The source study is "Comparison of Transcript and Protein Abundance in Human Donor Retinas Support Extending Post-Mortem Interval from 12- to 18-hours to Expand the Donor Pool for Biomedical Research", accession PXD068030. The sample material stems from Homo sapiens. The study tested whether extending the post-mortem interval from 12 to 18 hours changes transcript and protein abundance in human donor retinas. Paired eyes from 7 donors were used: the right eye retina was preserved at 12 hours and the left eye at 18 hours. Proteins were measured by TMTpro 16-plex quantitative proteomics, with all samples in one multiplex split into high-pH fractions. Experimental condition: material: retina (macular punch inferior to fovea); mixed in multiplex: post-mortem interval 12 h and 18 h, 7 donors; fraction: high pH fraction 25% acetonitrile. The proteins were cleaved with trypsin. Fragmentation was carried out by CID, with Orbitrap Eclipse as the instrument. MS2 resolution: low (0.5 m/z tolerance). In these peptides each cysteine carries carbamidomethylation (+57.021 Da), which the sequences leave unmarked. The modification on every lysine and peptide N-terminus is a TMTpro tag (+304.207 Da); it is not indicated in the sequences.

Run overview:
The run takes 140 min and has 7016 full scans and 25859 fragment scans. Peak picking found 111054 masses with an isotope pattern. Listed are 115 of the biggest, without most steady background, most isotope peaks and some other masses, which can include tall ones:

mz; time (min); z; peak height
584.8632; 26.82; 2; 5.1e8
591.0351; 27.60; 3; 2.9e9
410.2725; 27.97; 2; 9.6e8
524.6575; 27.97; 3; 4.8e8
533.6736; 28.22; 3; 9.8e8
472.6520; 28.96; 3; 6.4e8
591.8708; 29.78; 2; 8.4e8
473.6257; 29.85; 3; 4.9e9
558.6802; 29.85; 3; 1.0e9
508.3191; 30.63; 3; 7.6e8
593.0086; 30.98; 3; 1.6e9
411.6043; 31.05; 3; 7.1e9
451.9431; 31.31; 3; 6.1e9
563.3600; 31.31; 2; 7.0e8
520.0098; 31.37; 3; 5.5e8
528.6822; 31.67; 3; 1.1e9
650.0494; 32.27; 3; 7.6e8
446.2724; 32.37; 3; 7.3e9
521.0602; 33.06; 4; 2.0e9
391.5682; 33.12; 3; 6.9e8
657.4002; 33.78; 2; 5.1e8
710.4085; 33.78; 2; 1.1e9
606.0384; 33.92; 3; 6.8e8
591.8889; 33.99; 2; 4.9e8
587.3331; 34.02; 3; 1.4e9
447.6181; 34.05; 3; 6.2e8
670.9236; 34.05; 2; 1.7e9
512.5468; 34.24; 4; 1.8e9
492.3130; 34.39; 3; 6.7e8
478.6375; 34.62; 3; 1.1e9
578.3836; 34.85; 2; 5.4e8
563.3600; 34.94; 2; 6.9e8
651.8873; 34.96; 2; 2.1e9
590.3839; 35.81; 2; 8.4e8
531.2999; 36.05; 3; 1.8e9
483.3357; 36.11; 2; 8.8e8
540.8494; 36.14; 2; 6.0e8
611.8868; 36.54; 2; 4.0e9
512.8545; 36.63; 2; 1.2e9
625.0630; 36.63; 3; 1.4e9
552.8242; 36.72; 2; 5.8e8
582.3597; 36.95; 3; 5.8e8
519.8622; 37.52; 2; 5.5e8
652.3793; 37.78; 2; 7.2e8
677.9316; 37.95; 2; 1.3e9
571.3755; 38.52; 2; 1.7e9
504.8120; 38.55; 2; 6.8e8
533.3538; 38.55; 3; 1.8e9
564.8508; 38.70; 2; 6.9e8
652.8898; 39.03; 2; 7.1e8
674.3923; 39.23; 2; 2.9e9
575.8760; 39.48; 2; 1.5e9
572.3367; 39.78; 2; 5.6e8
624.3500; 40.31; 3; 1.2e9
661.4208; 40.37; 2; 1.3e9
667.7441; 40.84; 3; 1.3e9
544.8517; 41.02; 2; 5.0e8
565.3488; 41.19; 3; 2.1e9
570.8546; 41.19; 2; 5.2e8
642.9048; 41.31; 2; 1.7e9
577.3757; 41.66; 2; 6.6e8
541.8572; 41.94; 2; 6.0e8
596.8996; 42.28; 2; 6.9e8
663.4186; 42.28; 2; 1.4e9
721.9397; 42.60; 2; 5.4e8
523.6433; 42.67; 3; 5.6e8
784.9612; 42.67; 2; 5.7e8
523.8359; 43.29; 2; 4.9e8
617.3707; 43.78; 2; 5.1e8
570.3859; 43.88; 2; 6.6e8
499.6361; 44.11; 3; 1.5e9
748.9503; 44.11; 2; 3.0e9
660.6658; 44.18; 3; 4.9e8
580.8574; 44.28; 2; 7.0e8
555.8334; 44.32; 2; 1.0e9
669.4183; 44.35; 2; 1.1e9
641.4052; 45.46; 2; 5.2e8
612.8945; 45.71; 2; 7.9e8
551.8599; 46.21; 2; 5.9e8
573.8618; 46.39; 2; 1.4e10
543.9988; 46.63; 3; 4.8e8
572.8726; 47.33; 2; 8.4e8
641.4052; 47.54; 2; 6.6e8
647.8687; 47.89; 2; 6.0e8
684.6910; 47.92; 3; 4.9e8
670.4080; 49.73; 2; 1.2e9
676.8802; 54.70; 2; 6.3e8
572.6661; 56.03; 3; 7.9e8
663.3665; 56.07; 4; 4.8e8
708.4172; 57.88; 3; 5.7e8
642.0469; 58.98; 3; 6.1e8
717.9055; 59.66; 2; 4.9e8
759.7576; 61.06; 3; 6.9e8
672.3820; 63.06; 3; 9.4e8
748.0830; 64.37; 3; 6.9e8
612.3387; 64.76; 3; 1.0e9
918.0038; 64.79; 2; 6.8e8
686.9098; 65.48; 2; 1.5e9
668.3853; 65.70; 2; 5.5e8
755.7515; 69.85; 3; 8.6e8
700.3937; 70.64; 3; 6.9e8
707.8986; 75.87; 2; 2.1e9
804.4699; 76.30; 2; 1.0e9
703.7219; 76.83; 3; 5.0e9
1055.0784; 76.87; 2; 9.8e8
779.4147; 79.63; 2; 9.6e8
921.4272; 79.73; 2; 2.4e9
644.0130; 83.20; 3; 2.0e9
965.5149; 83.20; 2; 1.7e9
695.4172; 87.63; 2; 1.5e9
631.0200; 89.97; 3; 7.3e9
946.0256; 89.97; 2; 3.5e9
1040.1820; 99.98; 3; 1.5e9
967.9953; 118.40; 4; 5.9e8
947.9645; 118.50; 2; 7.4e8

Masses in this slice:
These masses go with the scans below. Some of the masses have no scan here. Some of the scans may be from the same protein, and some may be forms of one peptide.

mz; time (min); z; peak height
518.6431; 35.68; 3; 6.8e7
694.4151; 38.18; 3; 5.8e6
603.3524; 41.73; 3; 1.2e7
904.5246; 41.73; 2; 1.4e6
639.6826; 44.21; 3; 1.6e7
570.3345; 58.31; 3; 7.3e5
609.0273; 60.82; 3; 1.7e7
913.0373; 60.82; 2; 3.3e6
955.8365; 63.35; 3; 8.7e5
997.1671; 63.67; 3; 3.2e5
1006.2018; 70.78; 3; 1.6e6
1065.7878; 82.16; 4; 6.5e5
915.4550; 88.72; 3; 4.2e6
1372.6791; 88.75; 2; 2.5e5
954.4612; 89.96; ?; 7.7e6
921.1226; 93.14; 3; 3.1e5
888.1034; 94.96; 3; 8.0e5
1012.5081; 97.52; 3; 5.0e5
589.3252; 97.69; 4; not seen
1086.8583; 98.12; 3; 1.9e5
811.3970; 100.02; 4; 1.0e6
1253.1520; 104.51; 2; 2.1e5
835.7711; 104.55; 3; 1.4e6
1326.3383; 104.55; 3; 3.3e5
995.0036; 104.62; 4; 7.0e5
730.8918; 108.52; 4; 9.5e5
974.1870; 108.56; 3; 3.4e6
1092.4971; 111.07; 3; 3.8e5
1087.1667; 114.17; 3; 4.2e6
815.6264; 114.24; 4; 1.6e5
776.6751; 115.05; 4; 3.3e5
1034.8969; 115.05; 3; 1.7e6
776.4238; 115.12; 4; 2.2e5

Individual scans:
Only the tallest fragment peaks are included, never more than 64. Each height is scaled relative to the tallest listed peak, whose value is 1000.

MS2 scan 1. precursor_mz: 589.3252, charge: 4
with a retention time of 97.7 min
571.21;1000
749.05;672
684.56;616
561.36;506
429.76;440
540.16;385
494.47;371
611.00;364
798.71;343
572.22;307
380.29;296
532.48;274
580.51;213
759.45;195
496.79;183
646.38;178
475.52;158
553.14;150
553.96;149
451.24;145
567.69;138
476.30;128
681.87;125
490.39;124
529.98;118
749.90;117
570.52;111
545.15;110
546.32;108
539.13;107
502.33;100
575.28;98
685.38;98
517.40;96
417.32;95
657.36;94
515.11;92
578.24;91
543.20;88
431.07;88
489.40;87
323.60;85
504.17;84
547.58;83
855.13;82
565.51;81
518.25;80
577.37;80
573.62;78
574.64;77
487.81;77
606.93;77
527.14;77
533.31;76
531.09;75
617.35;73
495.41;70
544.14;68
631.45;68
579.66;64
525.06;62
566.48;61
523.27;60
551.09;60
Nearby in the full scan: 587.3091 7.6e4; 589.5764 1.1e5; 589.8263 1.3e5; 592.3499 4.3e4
Labelled peaks: 496.79 = y9^2 | 504.17 = b2 | 561.36 = y10^2 | 575.28 = b3 | 611.00 = y11^2 | 617.35 = b9^2 | 646.38 = b4 or y6-H2O | 681.87 = b10^2 | 684.56 = y12^2 | 749.05 = y13^2 | 759.45 = b5 | 798.71 = y14^2 | 855.13 = y15^2
Matches:
  AQAALVEFVEDVNHAAIPR - secure, 99%
Source protein: Paraneoplastic antigen-like protein 8B (PNMA8B, Q9ULN7)

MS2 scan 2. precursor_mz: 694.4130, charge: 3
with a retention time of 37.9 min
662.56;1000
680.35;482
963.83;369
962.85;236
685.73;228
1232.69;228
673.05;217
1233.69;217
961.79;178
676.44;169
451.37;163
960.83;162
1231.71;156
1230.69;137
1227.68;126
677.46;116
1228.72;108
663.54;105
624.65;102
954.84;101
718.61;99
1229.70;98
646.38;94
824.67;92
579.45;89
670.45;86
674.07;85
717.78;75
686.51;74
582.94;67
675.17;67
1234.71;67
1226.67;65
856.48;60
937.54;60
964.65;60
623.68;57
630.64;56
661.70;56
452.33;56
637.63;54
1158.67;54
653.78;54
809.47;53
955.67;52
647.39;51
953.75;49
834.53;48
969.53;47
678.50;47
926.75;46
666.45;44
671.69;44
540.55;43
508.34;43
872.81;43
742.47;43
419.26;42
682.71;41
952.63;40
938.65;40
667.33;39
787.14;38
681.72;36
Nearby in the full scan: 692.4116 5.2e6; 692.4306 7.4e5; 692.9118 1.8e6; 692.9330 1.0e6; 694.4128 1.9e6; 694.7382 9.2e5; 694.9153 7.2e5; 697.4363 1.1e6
Labelled peaks: no ion series assigned
Matches: no confident match

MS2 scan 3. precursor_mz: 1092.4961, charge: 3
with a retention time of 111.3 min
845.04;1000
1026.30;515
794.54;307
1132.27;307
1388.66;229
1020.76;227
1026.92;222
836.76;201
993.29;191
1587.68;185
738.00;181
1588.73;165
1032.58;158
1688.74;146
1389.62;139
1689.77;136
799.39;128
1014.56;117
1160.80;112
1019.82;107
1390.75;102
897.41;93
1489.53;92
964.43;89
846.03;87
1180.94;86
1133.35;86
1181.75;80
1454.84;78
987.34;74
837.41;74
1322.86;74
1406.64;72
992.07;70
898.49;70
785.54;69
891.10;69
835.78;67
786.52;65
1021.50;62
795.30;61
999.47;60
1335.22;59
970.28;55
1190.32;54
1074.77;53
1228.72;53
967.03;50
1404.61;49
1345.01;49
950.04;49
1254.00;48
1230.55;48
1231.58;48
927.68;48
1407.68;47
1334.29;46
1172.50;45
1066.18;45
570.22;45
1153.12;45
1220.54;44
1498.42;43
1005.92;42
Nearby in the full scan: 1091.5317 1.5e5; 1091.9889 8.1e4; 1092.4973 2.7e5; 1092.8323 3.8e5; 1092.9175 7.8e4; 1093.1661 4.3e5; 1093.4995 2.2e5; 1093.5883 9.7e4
Labelled peaks: 738.00 = b10^2 | 794.54 = b11^2 or y13^2 | 799.39 = b4 | 845.04 = b12^2 | 897.41 = y7 | 967.03 = b14^2 | 1014.56 = b6 | 1180.94 = b18-H2O^2 | 1230.55 = b8 | 1254.00 = b19^2 | 1334.29 = b20^2 | 1454.84 = b22^2 | 1587.68 = y13 or b11 | 1688.74 = y14 or b12
Matches:
  AM(+15.99)FESQSEDELTPFDMSIQCIQSVY - probable, 90%
Source protein: X-ray repair cross-complementing protein 6 (XRCC6, P12956)

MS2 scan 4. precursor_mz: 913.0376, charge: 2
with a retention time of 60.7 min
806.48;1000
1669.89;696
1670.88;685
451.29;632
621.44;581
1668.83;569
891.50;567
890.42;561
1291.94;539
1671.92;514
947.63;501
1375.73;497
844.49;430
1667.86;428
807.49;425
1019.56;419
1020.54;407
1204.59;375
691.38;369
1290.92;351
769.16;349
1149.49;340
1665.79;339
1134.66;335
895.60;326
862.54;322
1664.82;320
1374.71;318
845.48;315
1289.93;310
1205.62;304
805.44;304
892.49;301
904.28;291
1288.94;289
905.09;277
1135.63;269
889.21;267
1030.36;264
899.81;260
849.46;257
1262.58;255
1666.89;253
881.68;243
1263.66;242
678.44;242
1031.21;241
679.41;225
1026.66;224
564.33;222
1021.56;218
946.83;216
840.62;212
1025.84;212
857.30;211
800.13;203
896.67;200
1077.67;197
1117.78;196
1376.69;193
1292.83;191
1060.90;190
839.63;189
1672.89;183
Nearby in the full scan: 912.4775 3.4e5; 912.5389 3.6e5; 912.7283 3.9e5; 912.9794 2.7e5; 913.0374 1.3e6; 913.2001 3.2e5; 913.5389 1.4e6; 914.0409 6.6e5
Labelled peaks: 451.29 = y1 | 564.33 = y2 | 621.44 = y3 | 691.38 = b4 | 805.44 = b5 | 806.48 = y5 | 807.49 = y5+i | 904.28 = precursor-H2O^2 | 1019.56 = b7 | 1134.66 = y8 | 1135.63 = y8+i | 1204.59 = b9 | 1205.62 = b9+i | 1263.66 = y9 | 1374.71 = b11
Matches:
  GSLENTLGQGLK - secure, 99%
Source protein: Peripherin-2 (PRPH2, P23942)

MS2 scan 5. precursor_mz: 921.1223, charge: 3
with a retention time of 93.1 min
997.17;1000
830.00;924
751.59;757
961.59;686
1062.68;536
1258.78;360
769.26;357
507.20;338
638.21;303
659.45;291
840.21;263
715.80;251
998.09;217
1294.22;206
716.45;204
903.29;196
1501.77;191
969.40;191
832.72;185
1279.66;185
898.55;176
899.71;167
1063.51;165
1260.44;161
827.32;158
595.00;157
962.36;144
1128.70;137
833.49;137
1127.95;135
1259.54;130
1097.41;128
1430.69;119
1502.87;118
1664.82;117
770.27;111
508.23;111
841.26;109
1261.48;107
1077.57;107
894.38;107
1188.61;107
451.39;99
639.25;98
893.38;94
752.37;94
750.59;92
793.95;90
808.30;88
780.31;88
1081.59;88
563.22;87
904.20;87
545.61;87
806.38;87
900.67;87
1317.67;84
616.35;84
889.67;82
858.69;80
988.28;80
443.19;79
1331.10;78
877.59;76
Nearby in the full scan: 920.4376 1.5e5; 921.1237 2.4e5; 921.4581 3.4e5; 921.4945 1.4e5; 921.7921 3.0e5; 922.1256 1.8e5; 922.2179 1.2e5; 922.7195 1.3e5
Labelled peaks: 507.20 = y4 | 508.23 = y4+i | 616.35 = b3 | 638.21 = y5 | 639.25 = y5+i | 715.80 = b10^2 | 751.59 = b11^2 | 769.26 = y6 | 770.27 = y6+i | 840.21 = y7 | 841.26 = y7+i | 894.38 = y15^2 | 961.59 = b14^2 | 969.40 = y8 | 997.17 = b15^2 | 1062.68 = b16^2 | 1097.41 = y9 | 1127.95 = b17^2 | 1188.61 = b8 | 1258.78 = b19^2 | 1260.44 = y10 | 1261.48 = y10+i | 1294.22 = b20^2 | 1317.67 = b9 | 1430.69 = b10 | 1501.77 = b11 | 1502.87 = b11+i | 1664.82 = b12
Matches:
  LVVTQEDVELAYQEAMMNM(+15.99)AR - probable, 95%
Source protein: Selenide, water dikinase 1 (SEPHS1, P49903)

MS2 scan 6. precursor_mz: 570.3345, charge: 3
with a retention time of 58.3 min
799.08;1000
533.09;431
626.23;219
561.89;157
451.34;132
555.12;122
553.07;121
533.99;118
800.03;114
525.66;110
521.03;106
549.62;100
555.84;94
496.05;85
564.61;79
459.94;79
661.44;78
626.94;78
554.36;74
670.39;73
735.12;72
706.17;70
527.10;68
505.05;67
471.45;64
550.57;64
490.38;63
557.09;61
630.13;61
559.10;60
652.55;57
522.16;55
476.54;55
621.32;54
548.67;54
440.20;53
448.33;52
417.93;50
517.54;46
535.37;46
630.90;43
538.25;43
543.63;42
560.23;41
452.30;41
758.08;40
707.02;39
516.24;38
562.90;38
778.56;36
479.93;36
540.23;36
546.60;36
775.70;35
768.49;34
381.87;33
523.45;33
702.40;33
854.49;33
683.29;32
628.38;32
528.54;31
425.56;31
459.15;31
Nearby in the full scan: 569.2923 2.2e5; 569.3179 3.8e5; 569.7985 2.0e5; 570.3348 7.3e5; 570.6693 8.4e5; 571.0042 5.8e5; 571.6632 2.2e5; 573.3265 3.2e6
Labelled peaks: no ion series assigned
Matches: not identified

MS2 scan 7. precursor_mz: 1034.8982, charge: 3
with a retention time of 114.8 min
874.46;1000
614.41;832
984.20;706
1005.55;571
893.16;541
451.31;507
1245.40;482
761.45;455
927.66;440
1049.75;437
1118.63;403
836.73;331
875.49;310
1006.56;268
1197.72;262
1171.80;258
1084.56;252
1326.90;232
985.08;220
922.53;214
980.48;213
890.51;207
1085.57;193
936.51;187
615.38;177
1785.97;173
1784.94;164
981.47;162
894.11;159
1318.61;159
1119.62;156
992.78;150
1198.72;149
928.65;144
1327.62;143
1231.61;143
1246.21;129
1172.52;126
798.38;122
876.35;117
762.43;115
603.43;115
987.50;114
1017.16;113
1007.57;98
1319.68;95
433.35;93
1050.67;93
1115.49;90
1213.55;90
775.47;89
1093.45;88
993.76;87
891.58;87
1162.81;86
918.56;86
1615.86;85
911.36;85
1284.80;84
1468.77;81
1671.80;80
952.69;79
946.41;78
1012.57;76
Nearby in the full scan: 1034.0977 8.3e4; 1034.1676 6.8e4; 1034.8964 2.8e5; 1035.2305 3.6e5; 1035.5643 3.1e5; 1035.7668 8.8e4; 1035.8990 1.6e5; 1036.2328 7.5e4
Labelled peaks: 433.35 = b1 or y1-H2O | 451.31 = y1 | 603.43 = b3 | 614.41 = y2 | 615.38 = y2+i | 761.45 = y3 | 762.43 = y3+i | 775.47 = b5 | 836.73 = b13^2 | 874.46 = b6 | 875.49 = b6+i | 890.51 = y4 | 891.58 = y4+i | 893.16 = b14^2 | 927.66 = b15-H2O^2 | 936.51 = b15^2 | 984.20 = b16-H2O^2 | 987.50 = y5-H2O | 1005.55 = y5 | 1006.56 = y5+i | 1049.75 = b17^2 | 1084.56 = b8 | 1085.57 = b8+i | 1115.49 = y16^2 | 1118.63 = y6 | 1119.62 = y6+i | 1162.81 = b19-H2O^2 | 1171.80 = b19^2 | 1197.72 = b9 | 1198.72 = b9+i | 1231.61 = y7 | 1245.40 = b20^2 | 1284.80 = b10 | 1318.61 = y8 | 1319.68 = y8+i | 1326.90 = b21^2 or y21-H2O^2 | 1671.80 = b13 | 1784.94 = b14 | 1785.97 = b14+i
Matches:
  QGLN(+0.98)GVPILSEEELSLLDEFYK - probable, 95%
Source protein: Caprin-1 (CAPRIN1, Q14444)

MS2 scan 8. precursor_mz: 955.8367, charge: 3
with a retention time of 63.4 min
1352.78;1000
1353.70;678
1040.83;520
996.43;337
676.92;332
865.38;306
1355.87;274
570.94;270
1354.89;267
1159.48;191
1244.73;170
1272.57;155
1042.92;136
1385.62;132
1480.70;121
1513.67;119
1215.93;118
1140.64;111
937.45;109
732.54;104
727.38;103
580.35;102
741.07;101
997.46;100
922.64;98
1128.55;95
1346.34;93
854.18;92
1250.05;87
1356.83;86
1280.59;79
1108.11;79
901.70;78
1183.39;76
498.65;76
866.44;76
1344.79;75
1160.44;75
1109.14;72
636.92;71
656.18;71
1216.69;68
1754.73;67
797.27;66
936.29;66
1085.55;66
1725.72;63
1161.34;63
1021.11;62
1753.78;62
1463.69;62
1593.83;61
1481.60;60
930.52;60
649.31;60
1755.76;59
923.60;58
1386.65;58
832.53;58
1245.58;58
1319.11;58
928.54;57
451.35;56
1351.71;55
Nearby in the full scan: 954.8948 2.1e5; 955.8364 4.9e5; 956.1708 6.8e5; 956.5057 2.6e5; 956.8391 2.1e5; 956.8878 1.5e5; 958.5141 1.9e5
Labelled peaks: 570.94 = y7^2 | 580.35 = b8^2 | 649.31 = b4 | 676.92 = y9^2 | 741.07 = y10^2 | 854.18 = y12^2 | 865.38 = b6 | 866.44 = b6+i | 996.43 = b7 | 997.46 = b7+i | 1140.64 = y7 | 1159.48 = b8 | 1160.44 = b8+i | 1272.57 = b9 | 1346.34 = b19^2 | 1352.78 = y9 | 1353.70 = y9+i | 1385.62 = b10 | 1386.65 = b10+i | 1480.70 = y10 | 1481.60 = y10+i | 1513.67 = b11 | 1593.83 = y11 | 1725.72 = b13
Matches:
  GGETSEMYLIQPDSSVKPYR - secure, 99%
Source protein: Fibrinogen beta chain (FGB, P02675)

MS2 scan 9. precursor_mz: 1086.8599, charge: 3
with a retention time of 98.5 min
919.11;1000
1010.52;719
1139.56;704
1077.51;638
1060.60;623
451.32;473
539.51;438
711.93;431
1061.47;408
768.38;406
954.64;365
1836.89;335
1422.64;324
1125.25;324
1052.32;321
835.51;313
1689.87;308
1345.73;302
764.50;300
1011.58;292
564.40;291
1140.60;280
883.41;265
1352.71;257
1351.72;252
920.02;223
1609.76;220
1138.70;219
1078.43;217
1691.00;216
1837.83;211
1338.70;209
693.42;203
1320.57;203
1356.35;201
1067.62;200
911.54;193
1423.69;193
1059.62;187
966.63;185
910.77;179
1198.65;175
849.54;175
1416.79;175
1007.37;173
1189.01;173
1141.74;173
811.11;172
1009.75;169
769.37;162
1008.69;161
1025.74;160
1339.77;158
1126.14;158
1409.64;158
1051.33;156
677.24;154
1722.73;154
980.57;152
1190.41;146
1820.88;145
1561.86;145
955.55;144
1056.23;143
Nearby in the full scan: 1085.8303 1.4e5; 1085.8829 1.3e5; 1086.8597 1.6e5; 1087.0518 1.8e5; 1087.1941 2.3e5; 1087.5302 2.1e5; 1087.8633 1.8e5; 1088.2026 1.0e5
Labelled peaks: 539.51 = y9^2 | 711.93 = y12^2 | 768.38 = y6 | 769.37 = y6+i | 849.54 = y14^2 | 883.41 = y7 | 911.54 = b6 | 919.11 = b14^2 | 954.64 = y16^2 | 980.57 = y8 | 1010.52 = b7 | 1011.58 = b7+i | 1060.60 = y18^2 | 1077.51 = y9 | 1078.43 = y9+i | 1125.25 = y19^2 | 1139.56 = b8 | 1140.60 = b8+i | 1189.01 = b19^2 | 1351.72 = b10 | 1352.71 = b10+i | 1356.35 = b22^2 | 1422.64 = y12 | 1423.69 = y12+i | 1561.86 = b12 | 1689.87 = b13 | 1691.00 = b13+i | 1836.89 = b14 | 1837.83 = b14+i
Matches:
  YLGDASVEPDPLQM(+15.99)PTFPPDYGFPER - secure, 99%
Source protein: NADH dehydrogenase [ubiquinone] 1 beta subcomplex subunit 7 (NDUFB7, P17568)

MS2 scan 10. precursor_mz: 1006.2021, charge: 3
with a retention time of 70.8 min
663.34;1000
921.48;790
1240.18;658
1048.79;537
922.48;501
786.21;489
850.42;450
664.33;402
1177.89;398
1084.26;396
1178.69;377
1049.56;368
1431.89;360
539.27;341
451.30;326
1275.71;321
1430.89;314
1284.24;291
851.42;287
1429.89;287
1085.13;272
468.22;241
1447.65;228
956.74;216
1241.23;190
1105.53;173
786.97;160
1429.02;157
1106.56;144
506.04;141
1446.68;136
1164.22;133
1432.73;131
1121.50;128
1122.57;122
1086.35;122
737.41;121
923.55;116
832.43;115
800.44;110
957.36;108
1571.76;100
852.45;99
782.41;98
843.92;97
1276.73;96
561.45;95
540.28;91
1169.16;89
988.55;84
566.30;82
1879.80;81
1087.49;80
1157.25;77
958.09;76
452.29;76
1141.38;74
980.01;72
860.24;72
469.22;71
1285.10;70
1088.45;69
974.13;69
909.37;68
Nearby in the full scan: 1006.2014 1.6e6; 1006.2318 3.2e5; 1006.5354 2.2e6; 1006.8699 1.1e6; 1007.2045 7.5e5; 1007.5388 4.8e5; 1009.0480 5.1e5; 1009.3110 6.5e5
Labelled peaks: 451.30 = y1 | 452.29 = y1+i | 468.22 = b1 | 469.22 = b1+i | 506.04 = y6^2 | 539.27 = b2 | 540.28 = b2+i | 566.30 = y2 | 663.34 = y3 | 664.33 = y3+i | 737.41 = b4 | 782.41 = y4-H2O | 786.21 = y11^2 | 800.44 = y4 | 832.43 = b5-H2O | 843.92 = y12^2 | 850.42 = b5 | 851.42 = b5+i | 921.48 = b6 | 922.48 = b6+i | 956.74 = y14^2 | 1048.79 = y16^2 | 1084.26 = y17^2 | 1105.53 = b8 | 1106.56 = b8+i | 1121.50 = y7-NH3 | 1177.89 = b19^2 | 1446.68 = b11
Matches:
  YAPTIAPSPEDGFEVQPLHPDK - secure, 99%
Source protein: Sodium- and chloride-dependent glycine transporter 1 (SLC6A9, P48067)

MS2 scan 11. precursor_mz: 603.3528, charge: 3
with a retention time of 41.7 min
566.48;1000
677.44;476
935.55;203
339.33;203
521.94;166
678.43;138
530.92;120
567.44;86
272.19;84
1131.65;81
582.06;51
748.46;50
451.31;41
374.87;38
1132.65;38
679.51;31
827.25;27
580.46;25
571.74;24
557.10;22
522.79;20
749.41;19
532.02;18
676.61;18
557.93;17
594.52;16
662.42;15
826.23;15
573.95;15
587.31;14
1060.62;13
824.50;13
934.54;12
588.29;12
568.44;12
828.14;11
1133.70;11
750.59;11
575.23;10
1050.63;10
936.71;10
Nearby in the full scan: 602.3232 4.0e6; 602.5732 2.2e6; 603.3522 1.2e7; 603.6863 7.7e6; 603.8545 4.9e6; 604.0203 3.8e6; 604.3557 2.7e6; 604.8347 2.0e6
Labelled peaks: 339.33 = y3^2 | 374.87 = y4^2 | 451.31 = y1 | 521.94 = b8-H2O^2 | 530.92 = b8^2 | 566.48 = b9^2 | 580.46 = y2 | 677.44 = y3 | 678.43 = y3+i | 748.46 = y4 | 749.41 = y4+i | 1060.62 = b8 | 1131.65 = b9 | 1132.65 = b9+i
Matches:
  AASQPTSLAPEK - probable, 90%
Source protein: Membrane-bound acylglycerophosphatidylinositol O-acyltransferase MBOAT7 (MBOAT7, Q96N66)

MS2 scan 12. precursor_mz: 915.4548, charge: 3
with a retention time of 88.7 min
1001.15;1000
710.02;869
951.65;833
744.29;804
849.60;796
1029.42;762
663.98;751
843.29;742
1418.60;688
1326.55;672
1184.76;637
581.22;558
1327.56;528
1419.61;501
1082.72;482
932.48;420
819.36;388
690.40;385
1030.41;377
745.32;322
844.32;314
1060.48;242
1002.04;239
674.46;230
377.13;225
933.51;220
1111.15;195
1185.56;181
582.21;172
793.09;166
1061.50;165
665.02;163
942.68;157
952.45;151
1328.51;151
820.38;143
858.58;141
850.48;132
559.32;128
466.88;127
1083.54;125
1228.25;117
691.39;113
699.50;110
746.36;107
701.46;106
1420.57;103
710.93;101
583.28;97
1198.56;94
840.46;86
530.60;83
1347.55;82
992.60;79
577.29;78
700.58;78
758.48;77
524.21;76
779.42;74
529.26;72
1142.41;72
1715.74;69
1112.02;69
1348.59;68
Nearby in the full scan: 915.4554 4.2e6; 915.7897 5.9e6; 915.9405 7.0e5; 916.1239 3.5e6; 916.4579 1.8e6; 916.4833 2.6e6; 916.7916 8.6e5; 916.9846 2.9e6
Labelled peaks: 377.13 = y3 | 466.88 = b6^2 | 524.21 = y4 | 559.32 = b3-H2O or b8^2 | 577.29 = b3 | 581.22 = y5 | 582.21 = y5+i | 663.98 = y11^2 | 674.46 = b10^2 | 690.40 = b4 | 691.39 = b4+i | 699.50 = y12^2 | 710.02 = b11^2 | 744.29 = y6 | 745.32 = y6+i | 758.48 = b12^2 | 793.09 = b13-H2O^2 | 819.36 = b5 | 820.38 = b5+i | 843.29 = y7 | 844.32 = y7+i | 849.60 = b14-H2O^2 | 858.58 = b14^2 | 932.48 = b6 | 933.51 = b6+i | 942.68 = b15-H2O^2 | 951.65 = b15^2 | 1001.15 = b16^2 | 1029.42 = y8 | 1030.41 = y8+i | 1060.48 = b7 | 1061.50 = b7+i | 1082.72 = b17^2 | 1111.15 = b18^2 | 1142.41 = y9 | 1184.76 = b19^2 | 1228.25 = b20^2 | 1326.55 = y11 | 1327.56 = y11+i | 1347.55 = b10 | 1348.59 = b10+i | 1418.60 = b11 | 1419.61 = b11+i | 1715.74 = b14
Matches:
  GNTIEIQGDDAPSLWVYGFSDR - secure, 99%
Source protein: Beta-crystallin B1 (CRYBB1, P53674)

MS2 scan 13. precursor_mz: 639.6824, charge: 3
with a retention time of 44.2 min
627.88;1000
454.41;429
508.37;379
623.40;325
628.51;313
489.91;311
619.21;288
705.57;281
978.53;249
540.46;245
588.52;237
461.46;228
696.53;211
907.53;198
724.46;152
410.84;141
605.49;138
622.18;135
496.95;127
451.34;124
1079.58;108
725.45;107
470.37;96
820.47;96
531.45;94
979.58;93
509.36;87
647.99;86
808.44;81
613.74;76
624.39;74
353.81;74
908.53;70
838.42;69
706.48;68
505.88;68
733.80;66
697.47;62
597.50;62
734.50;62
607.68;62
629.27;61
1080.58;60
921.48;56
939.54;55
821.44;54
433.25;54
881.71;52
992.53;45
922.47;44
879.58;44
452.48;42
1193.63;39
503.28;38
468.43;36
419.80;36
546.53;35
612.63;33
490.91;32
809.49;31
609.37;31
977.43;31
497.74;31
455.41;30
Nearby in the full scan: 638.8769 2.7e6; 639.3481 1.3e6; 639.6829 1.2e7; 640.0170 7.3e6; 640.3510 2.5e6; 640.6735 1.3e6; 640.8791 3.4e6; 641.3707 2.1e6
Labelled peaks: 419.80 = y5^2 | 433.25 = b1 | 451.34 = y1 | 452.48 = y1+i | 454.41 = b6^2 | 461.46 = y6-H2O^2 | 470.37 = y6^2 | 489.91 = b7^2 | 496.95 = y7-H2O^2 | 505.88 = y7^2 | 508.37 = y2 | 509.36 = y2+i | 531.45 = b8-H2O^2 | 540.46 = b8^2 | 588.52 = b9-H2O^2 | 597.50 = b9^2 | 609.37 = a3 | 623.40 = y3 | 624.39 = y3+i | 647.99 = b10^2 | 696.53 = b11-H2O^2 | 705.57 = b11^2 or y11-H2O^2 | 724.46 = y4 | 808.44 = b5 | 809.49 = b5+i | 820.47 = y5-H2O | 838.42 = y5 | 907.53 = b6 | 908.53 = b6+i | 921.48 = y6-H2O | 939.54 = y6 | 978.53 = b7 | 979.58 = b7+i | 992.53 = y7-H2O | 1079.58 = b8 | 1080.58 = b8+i | 1193.63 = b9
Matches:
  QGFGNVATNTDGK - secure, 99%
Source protein: Fibrinogen beta chain (FGB, P02675)

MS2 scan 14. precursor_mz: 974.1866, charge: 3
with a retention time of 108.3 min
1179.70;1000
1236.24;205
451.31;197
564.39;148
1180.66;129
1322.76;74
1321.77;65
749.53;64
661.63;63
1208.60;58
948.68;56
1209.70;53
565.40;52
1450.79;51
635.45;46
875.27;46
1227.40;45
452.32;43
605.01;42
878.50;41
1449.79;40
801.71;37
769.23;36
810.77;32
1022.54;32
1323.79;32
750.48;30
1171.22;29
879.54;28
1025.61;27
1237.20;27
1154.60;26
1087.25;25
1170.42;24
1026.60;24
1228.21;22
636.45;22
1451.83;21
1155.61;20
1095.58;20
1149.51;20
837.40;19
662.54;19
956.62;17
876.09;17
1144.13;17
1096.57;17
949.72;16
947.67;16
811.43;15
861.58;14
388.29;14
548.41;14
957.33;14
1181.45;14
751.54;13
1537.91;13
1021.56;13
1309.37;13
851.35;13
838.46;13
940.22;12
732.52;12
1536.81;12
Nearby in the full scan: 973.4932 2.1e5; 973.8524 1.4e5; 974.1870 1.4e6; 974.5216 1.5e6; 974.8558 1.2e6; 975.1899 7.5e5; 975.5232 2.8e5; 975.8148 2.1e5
Labelled peaks: 451.31 = y1 | 452.32 = y1+i | 564.39 = y2 | 565.40 = y2+i | 635.45 = y3 | 636.45 = y3+i | 749.53 = y4 | 750.48 = y4+i | 878.50 = y5 | 879.54 = y5+i | 1025.61 = y6 | 1095.58 = b6 | 1096.57 = b6+i | 1154.60 = y7 | 1155.61 = y7+i | 1208.60 = b7 | 1209.70 = b7+i | 1321.77 = b8 | 1449.79 = b9 | 1536.81 = b10 | 1537.91 = b10+i
Matches:
  LQQYEEIIQSTEEFENALK - secure, 99%
Source protein: Centromere/kinetochore protein zw10 homolog (ZW10, O43264)

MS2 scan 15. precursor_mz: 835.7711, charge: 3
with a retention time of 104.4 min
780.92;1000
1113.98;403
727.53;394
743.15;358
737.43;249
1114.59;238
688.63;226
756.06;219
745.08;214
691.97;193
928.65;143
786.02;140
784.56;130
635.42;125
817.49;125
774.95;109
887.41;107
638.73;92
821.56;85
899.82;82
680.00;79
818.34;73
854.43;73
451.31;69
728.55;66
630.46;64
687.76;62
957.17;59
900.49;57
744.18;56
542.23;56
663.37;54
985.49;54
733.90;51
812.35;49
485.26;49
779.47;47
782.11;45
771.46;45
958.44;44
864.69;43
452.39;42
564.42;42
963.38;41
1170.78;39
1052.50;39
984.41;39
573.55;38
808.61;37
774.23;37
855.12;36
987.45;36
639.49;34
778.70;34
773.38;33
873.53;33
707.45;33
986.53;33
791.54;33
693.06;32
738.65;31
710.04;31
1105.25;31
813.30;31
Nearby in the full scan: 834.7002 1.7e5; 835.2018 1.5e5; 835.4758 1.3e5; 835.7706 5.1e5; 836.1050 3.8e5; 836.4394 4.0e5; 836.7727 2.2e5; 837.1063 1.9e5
Labelled peaks: 564.42 = b3 | 635.42 = a4 or b10^2 | 663.37 = b4 | 691.97 = b11^2 | 707.45 = y7 | 727.53 = b12^2 | 756.06 = b13^2 | 784.56 = b14^2 | 873.53 = b6 | 899.82 = b16^2 | 928.65 = b17^2 | 1052.50 = y11 | 1113.98 = b21^2
Matches:
  DGSVPLPAEVLAGGCAGGSQVIF - probable, 90%
Source protein: Electrogenic aspartate/glutamate antiporter SLC25A12, mitochondrial (SLC25A12, O75746)

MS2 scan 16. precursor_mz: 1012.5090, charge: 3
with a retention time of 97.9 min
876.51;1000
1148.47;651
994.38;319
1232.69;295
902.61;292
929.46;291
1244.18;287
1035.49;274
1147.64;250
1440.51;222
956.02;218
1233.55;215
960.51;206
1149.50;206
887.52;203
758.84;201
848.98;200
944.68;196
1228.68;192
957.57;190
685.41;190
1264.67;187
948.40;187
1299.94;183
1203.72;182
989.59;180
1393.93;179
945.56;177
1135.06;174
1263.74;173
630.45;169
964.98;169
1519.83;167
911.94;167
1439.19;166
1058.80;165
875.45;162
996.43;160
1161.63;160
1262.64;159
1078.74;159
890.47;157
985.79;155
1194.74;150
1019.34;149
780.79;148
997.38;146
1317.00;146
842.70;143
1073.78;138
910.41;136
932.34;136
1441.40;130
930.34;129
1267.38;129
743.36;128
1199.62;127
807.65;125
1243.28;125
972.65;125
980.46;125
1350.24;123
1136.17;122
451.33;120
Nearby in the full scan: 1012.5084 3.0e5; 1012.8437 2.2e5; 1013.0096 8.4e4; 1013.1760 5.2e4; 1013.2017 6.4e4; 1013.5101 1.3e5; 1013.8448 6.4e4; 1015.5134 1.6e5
Labelled peaks: 630.45 = y6 | 685.41 = b9^2 | 743.36 = y7 | 887.52 = b12^2 | 890.47 = y8 | 902.61 = y15^2 | 1073.78 = b15^2 | 1147.64 = y10 | 1194.74 = b17-H2O^2 | 1203.72 = b17^2 | 1232.69 = b8 | 1233.55 = b8+i | 1262.64 = y11 | 1519.83 = y13
Matches:
  LLESLQEN(+0.98)HFQEDEQFLGAVMPR - uncertain, 45%
  LLESLQ(+0.98)ENHFQEDEQFLGAVMPR - uncertain, 40%
  another sequence or form - outside chance, 15%
Source protein: Selenide, water dikinase 1 (SEPHS1, P49903)

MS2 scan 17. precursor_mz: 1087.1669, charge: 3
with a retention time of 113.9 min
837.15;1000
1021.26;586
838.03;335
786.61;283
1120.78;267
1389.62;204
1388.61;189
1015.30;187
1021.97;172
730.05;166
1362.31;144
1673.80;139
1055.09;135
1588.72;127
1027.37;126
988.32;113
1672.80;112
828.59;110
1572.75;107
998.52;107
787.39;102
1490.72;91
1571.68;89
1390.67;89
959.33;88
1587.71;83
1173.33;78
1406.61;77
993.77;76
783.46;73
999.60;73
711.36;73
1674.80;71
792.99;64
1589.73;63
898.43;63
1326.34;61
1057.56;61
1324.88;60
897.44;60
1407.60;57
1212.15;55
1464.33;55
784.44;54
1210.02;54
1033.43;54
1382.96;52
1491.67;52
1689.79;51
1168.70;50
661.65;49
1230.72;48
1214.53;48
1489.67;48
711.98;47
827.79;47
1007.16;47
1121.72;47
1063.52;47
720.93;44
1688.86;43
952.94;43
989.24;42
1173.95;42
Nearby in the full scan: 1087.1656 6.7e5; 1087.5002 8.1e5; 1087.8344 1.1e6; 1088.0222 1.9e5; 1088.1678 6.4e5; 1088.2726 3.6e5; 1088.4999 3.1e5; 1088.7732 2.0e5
Against scan 3, this peptide measures about 15.99 Da lighter. Shared peaks include that scan's y7. Moved by the same mass, divided by the ion's charge: scan 3's b4 to 783.46, b6 to 998.52, b8 to 1214.53, b10^2 to 730.05, b12^2 to 837.15.
Labelled peaks: 730.05 = b10^2 | 783.46 = b4 | 786.61 = b11^2 | 837.15 = b12^2 | 897.44 = y7 | 959.33 = b14^2 | 998.52 = b6 | 999.60 = b6+i | 1214.53 = b8 | 1326.34 = b20^2 | 1490.72 = y12 | 1491.67 = y12+i | 1571.68 = b11 | 1572.75 = b11+i | 1587.71 = y13 | 1672.80 = b12 | 1673.80 = b12+i | 1688.86 = y14 | 1689.79 = y14+i
Matches:
  AMFESQSEDELTPFDMSIQCIQSVY - probable, 90%
Source protein: X-ray repair cross-complementing protein 6 (XRCC6, P12956)

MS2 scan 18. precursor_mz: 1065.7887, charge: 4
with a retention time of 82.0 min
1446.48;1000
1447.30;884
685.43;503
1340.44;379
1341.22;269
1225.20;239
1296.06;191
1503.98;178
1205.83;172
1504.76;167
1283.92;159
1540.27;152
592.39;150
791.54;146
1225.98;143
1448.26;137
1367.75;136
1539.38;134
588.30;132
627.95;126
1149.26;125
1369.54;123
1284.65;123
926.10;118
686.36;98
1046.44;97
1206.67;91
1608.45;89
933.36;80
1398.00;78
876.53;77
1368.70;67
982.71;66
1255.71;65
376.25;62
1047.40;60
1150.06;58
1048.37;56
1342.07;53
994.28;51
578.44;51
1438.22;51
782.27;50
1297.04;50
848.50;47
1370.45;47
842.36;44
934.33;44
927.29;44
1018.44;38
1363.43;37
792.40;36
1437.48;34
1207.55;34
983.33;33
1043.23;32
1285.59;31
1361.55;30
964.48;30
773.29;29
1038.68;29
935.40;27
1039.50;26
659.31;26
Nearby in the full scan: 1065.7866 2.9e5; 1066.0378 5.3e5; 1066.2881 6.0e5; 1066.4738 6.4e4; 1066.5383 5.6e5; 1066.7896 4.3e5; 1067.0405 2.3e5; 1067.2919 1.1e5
Labelled peaks: 376.25 = b1 | 588.30 = b3 | 592.39 = b9^2 | 627.95 = b10^2 | 659.31 = b4 | 685.43 = b11^2 | 773.29 = b6 | 791.54 = b13^2 | 876.53 = b15^2 | 933.36 = b7 | 934.33 = b7+i | 982.71 = b17^2 | 1018.44 = a8 | 1046.44 = b8 | 1047.40 = b8+i | 1149.26 = y19^2 | 1205.83 = y20^2 | 1225.20 = y33^3 | 1283.92 = y22^2 | 1340.44 = y23^2 | 1369.54 = b11 | 1370.45 = b11+i | 1446.48 = y25^2 | 1503.98 = y26^2 | 1539.38 = y27^2
Matches:
  APDAGGCLHADPDLGVLCPTGCQLQEALLQQERPIR - probable, 90%
Source protein: Fibrinogen beta chain (FGB, P02675)

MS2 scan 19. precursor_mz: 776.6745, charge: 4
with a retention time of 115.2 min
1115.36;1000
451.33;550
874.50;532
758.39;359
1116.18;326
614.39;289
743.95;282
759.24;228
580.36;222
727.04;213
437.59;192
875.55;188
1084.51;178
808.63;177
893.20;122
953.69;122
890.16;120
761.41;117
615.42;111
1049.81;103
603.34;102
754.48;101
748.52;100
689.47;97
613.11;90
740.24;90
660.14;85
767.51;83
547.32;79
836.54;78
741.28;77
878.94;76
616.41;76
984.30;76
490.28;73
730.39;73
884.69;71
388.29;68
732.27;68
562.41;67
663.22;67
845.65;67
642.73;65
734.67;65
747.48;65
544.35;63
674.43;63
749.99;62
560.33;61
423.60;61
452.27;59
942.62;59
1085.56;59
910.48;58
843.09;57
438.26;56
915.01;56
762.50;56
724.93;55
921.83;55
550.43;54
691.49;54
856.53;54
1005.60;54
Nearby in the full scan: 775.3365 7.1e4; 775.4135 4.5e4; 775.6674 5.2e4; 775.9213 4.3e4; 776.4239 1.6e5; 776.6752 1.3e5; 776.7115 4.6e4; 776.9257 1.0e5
Labelled peaks: 451.33 = y1 | 452.27 = y1+i | 490.28 = b2 | 603.34 = b3 | 614.39 = y2 | 615.42 = y2+i | 758.39 = b5-NH3 | 759.24 = b5-NH3+i | 761.41 = y3 | 762.50 = y3+i | 845.65 = y11^2 | 856.53 = b6-H2O | 874.50 = b6 | 875.55 = b6+i | 893.20 = b14^2 | 953.69 = y13^2 | 1005.60 = y5 | 1049.81 = b17^2 | 1084.51 = b8 | 1085.56 = b8+i | 1115.36 = y16^2
Matches:
  QGLN(+0.98)GVPILSEEELSLLDEFYK picked at isotope +1 - probable, 90%
Source protein: Caprin-1 (CAPRIN1, Q14444)

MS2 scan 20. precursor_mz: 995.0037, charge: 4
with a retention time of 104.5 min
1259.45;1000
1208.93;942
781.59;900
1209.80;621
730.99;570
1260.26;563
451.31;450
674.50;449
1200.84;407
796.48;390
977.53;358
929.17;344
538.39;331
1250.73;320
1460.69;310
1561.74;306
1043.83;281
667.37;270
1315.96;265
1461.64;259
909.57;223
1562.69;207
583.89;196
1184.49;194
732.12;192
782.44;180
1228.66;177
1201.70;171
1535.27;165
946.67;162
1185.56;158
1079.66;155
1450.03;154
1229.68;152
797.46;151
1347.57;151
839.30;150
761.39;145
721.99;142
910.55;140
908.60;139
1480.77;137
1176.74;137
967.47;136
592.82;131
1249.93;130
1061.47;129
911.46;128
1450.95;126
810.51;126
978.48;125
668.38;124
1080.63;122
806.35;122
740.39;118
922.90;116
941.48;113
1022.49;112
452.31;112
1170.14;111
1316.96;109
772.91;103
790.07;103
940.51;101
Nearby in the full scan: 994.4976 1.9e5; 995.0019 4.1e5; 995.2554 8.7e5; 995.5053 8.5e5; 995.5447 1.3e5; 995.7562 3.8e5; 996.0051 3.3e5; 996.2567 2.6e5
Labelled peaks: 451.31 = y1 | 538.39 = y2 | 667.37 = y3 or a3 | 674.50 = b9^2 | 730.99 = b10^2 | 781.59 = b11^2 | 796.48 = y4 | 797.46 = y4+i | 810.51 = b4 | 909.57 = y5 | 910.55 = y5+i | 940.51 = a6 | 946.67 = y16^2 | 1043.83 = b15^2 | 1079.66 = y7 | 1080.63 = y7+i | 1184.49 = b8 | 1185.56 = b8+i | 1200.84 = b18^2 | 1208.93 = y20^2 | 1259.45 = y21^2 | 1315.96 = y22^2 | 1347.57 = b9 | 1450.03 = b24^2 | 1460.69 = b10 | 1461.64 = b10+i | 1561.74 = b11 | 1562.69 = b11+i
Matches:
  M(+15.99)NEDTGTDYITPWQLSQVVDGGGIGIIEESK - secure, 99%
Source protein: Prostaglandin reductase 2 (PTGR2, Q8N8N7)

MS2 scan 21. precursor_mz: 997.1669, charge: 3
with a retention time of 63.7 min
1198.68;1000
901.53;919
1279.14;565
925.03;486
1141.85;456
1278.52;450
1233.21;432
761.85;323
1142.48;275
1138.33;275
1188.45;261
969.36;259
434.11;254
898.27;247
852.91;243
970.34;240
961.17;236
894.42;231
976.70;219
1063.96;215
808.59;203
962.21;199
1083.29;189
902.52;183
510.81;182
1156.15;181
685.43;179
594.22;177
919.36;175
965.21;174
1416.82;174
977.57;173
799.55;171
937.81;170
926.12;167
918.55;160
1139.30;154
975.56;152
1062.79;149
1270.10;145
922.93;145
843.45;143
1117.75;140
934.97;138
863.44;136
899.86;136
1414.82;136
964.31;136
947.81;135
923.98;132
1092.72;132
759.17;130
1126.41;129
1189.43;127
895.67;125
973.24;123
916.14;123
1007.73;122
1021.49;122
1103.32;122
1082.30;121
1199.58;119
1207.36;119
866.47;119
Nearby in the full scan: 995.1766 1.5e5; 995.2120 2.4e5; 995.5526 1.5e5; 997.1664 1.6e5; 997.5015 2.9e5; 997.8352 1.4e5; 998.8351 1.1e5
Labelled peaks: 434.11 = y4 | 510.81 = b4^2 | 594.22 = y5 | 761.85 = b17^3 | 808.59 = b2 or b10^2 | 863.44 = y8 | 901.53 = b12^2 | 1007.73 = b14^2 | 1063.96 = b15^2 | 1092.72 = b16^2 | 1141.85 = b17^2 | 1188.45 = y11 | 1189.43 = y11+i | 1198.68 = b18^2 | 1279.14 = b19^2
Matches:
  KAPDAGGCLHADPDLGVLCPTGC - probable, 90%
Source protein: Fibrinogen beta chain (FGB, P02675)

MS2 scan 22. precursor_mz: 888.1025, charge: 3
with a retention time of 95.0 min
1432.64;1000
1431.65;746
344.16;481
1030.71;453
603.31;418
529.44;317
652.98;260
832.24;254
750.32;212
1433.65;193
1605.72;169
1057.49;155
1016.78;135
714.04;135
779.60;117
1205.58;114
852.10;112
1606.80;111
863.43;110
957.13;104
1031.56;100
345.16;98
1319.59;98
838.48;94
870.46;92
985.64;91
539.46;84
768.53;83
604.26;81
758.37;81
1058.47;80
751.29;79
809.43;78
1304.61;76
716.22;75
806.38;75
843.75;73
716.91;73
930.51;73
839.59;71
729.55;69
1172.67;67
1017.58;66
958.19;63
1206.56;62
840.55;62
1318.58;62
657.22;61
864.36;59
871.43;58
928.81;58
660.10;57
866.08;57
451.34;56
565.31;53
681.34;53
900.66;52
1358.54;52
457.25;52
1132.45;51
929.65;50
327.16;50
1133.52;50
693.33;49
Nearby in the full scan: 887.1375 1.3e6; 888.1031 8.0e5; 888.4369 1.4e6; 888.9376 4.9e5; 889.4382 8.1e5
Labelled peaks: 529.44 = y9^2 | 539.46 = b6^2 | 603.31 = y5 | 604.26 = y5+i | 652.98 = b8^2 | 729.55 = y13^2 | 750.32 = y6 | 751.29 = y6+i | 852.10 = b12^2 | 863.43 = y7 | 864.36 = y7+i | 900.66 = b13^2 | 930.51 = b5 | 957.13 = b14^2 | 1030.71 = b15^2 | 1057.49 = y9 | 1058.47 = y9+i | 1172.67 = y10 | 1205.58 = b7 | 1206.56 = b7+i | 1304.61 = b8 | 1358.54 = y12 | 1605.72 = b11 | 1606.80 = b11+i
Matches:
  TVYFDFQVGEDPPLFPSEN(+0.98)R - probable, 85%
  another sequence or form - outside chance, 15%
Source protein: Transmembrane emp24 domain-containing protein 7 (TMED7, Q9Y3B3) (or a close relative)

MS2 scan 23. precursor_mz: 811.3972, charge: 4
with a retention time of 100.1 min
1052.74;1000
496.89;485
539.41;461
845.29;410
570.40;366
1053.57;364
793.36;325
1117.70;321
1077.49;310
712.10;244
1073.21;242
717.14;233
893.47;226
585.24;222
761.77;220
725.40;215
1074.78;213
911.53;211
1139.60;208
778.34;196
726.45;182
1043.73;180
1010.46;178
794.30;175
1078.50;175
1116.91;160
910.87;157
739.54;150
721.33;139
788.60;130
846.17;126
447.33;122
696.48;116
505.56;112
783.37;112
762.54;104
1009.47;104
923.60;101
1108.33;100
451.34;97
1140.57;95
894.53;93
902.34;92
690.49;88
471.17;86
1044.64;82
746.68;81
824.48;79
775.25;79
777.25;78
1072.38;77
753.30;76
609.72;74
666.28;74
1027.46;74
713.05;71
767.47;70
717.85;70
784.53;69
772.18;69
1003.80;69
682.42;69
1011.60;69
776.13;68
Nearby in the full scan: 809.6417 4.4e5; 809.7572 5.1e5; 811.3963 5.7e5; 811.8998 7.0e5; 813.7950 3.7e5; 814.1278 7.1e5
Compared with scan 9, the neutral mass is about 16.00 Da lighter. Shared peaks include scan 9's b6, b7, b8, y9, y9^2 and y12^2. Shifted by that mass, divided by the ion's charge: scan 9's b14^2 to 910.87, y18^2 to 1052.74, y19^2 to 1116.91.
Labelled peaks: 539.41 = y9^2 | 570.40 = b8^2 | 712.10 = y12^2 | 753.30 = b4 | 777.25 = y13^2 | 824.48 = b5 | 845.29 = b13^2 | 893.47 = b6-H2O | 894.53 = b6-H2O+i | 910.87 = b14^2 | 911.53 = b6 | 1010.46 = b7 | 1011.60 = b7+i | 1052.74 = y18^2 | 1074.78 = b17-H2O^2 | 1077.49 = y9 | 1078.50 = y9+i | 1116.91 = y19^2 | 1139.60 = b8 | 1140.57 = b8+i
Matches:
  YLGDASVEPDPLQMPTFPPDYGFPER - probable, 90%
Source protein: NADH dehydrogenase [ubiquinone] 1 beta subcomplex subunit 7 (NDUFB7, P17568)

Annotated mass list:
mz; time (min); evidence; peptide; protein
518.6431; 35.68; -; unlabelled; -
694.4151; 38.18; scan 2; unlabelled; -
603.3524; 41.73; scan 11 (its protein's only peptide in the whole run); AASQPTSLAPEK; MBOAT7 (rests on one peptide)
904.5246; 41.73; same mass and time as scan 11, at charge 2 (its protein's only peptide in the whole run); AASQPTSLAPEK; MBOAT7 (rests on one peptide)
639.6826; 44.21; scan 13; QGFGNVATNTDGK; FGB
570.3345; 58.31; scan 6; unlabelled; -
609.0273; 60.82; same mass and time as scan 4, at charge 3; GSLENTLGQGLK; PRPH2
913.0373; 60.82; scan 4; GSLENTLGQGLK; PRPH2
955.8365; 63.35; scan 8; GGETSEMYLIQPDSSVKPYR; FGB
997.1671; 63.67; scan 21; KAPDAGGCLHADPDLGVLCPTGC; FGB
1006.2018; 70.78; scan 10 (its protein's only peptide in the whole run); YAPTIAPSPEDGFEVQPLHPDK; SLC6A9 (rests on one peptide)
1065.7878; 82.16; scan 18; APDAGGCLHADPDLGVLCPTGCQLQEALLQQERPIR; FGB
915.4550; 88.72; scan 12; GNTIEIQGDDAPSLWVYGFSDR; CRYBB1
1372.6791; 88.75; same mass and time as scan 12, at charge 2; GNTIEIQGDDAPSLWVYGFSDR; CRYBB1
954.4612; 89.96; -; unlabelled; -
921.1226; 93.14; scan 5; LVVTQEDVELAYQEAMMNM(+15.99)AR; SEPHS1
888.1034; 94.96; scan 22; TVYFDFQVGEDPPLFPSEN(+0.98)R; TMED7 (or a close relative)
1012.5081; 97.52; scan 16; LLESLQEN(+0.98)HFQEDEQFLGAVMPR (site uncertain); SEPHS1
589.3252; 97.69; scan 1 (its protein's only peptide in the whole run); AQAALVEFVEDVNHAAIPR; PNMA8B (rests on one peptide)
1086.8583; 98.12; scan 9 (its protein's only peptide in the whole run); YLGDASVEPDPLQM(+15.99)PTFPPDYGFPER; NDUFB7 (rests on one peptide)
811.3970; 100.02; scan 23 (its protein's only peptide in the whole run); YLGDASVEPDPLQMPTFPPDYGFPER; NDUFB7 (rests on one peptide)
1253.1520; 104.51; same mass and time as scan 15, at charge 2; DGSVPLPAEVLAGGCAGGSQVIF; SLC25A12
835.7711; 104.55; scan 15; DGSVPLPAEVLAGGCAGGSQVIF; SLC25A12
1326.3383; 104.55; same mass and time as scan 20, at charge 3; M(+15.99)NEDTGTDYITPWQLSQVVDGGGIGIIEESK; PTGR2
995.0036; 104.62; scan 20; M(+15.99)NEDTGTDYITPWQLSQVVDGGGIGIIEESK; PTGR2
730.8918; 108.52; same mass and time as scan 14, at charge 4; LQQYEEIIQSTEEFENALK; ZW10
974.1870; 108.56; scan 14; LQQYEEIIQSTEEFENALK; ZW10
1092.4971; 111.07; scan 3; AM(+15.99)FESQSEDELTPFDMSIQCIQSVY; XRCC6
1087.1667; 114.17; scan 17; AMFESQSEDELTPFDMSIQCIQSVY; XRCC6
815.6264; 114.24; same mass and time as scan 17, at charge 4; AMFESQSEDELTPFDMSIQCIQSVY; XRCC6
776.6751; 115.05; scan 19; QGLN(+0.98)GVPILSEEELSLLDEFYK picked at isotope +1; CAPRIN1
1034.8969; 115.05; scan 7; QGLN(+0.98)GVPILSEEELSLLDEFYK; CAPRIN1
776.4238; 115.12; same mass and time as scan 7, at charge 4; QGLN(+0.98)GVPILSEEELSLLDEFYK; CAPRIN1

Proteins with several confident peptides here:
- Scans 5 and 16: 2 peptides of Selenide, water dikinase 1 (SEPHS1, P49903). These scans cover residues 41-63 and 226-246 of its 392 residues.
- Scans 8, 13, 18 and 21: 4 peptides of Fibrinogen beta chain (FGB, P02675). These scans cover residues 88-124, 248-267 and 301-313 of its 491 residues.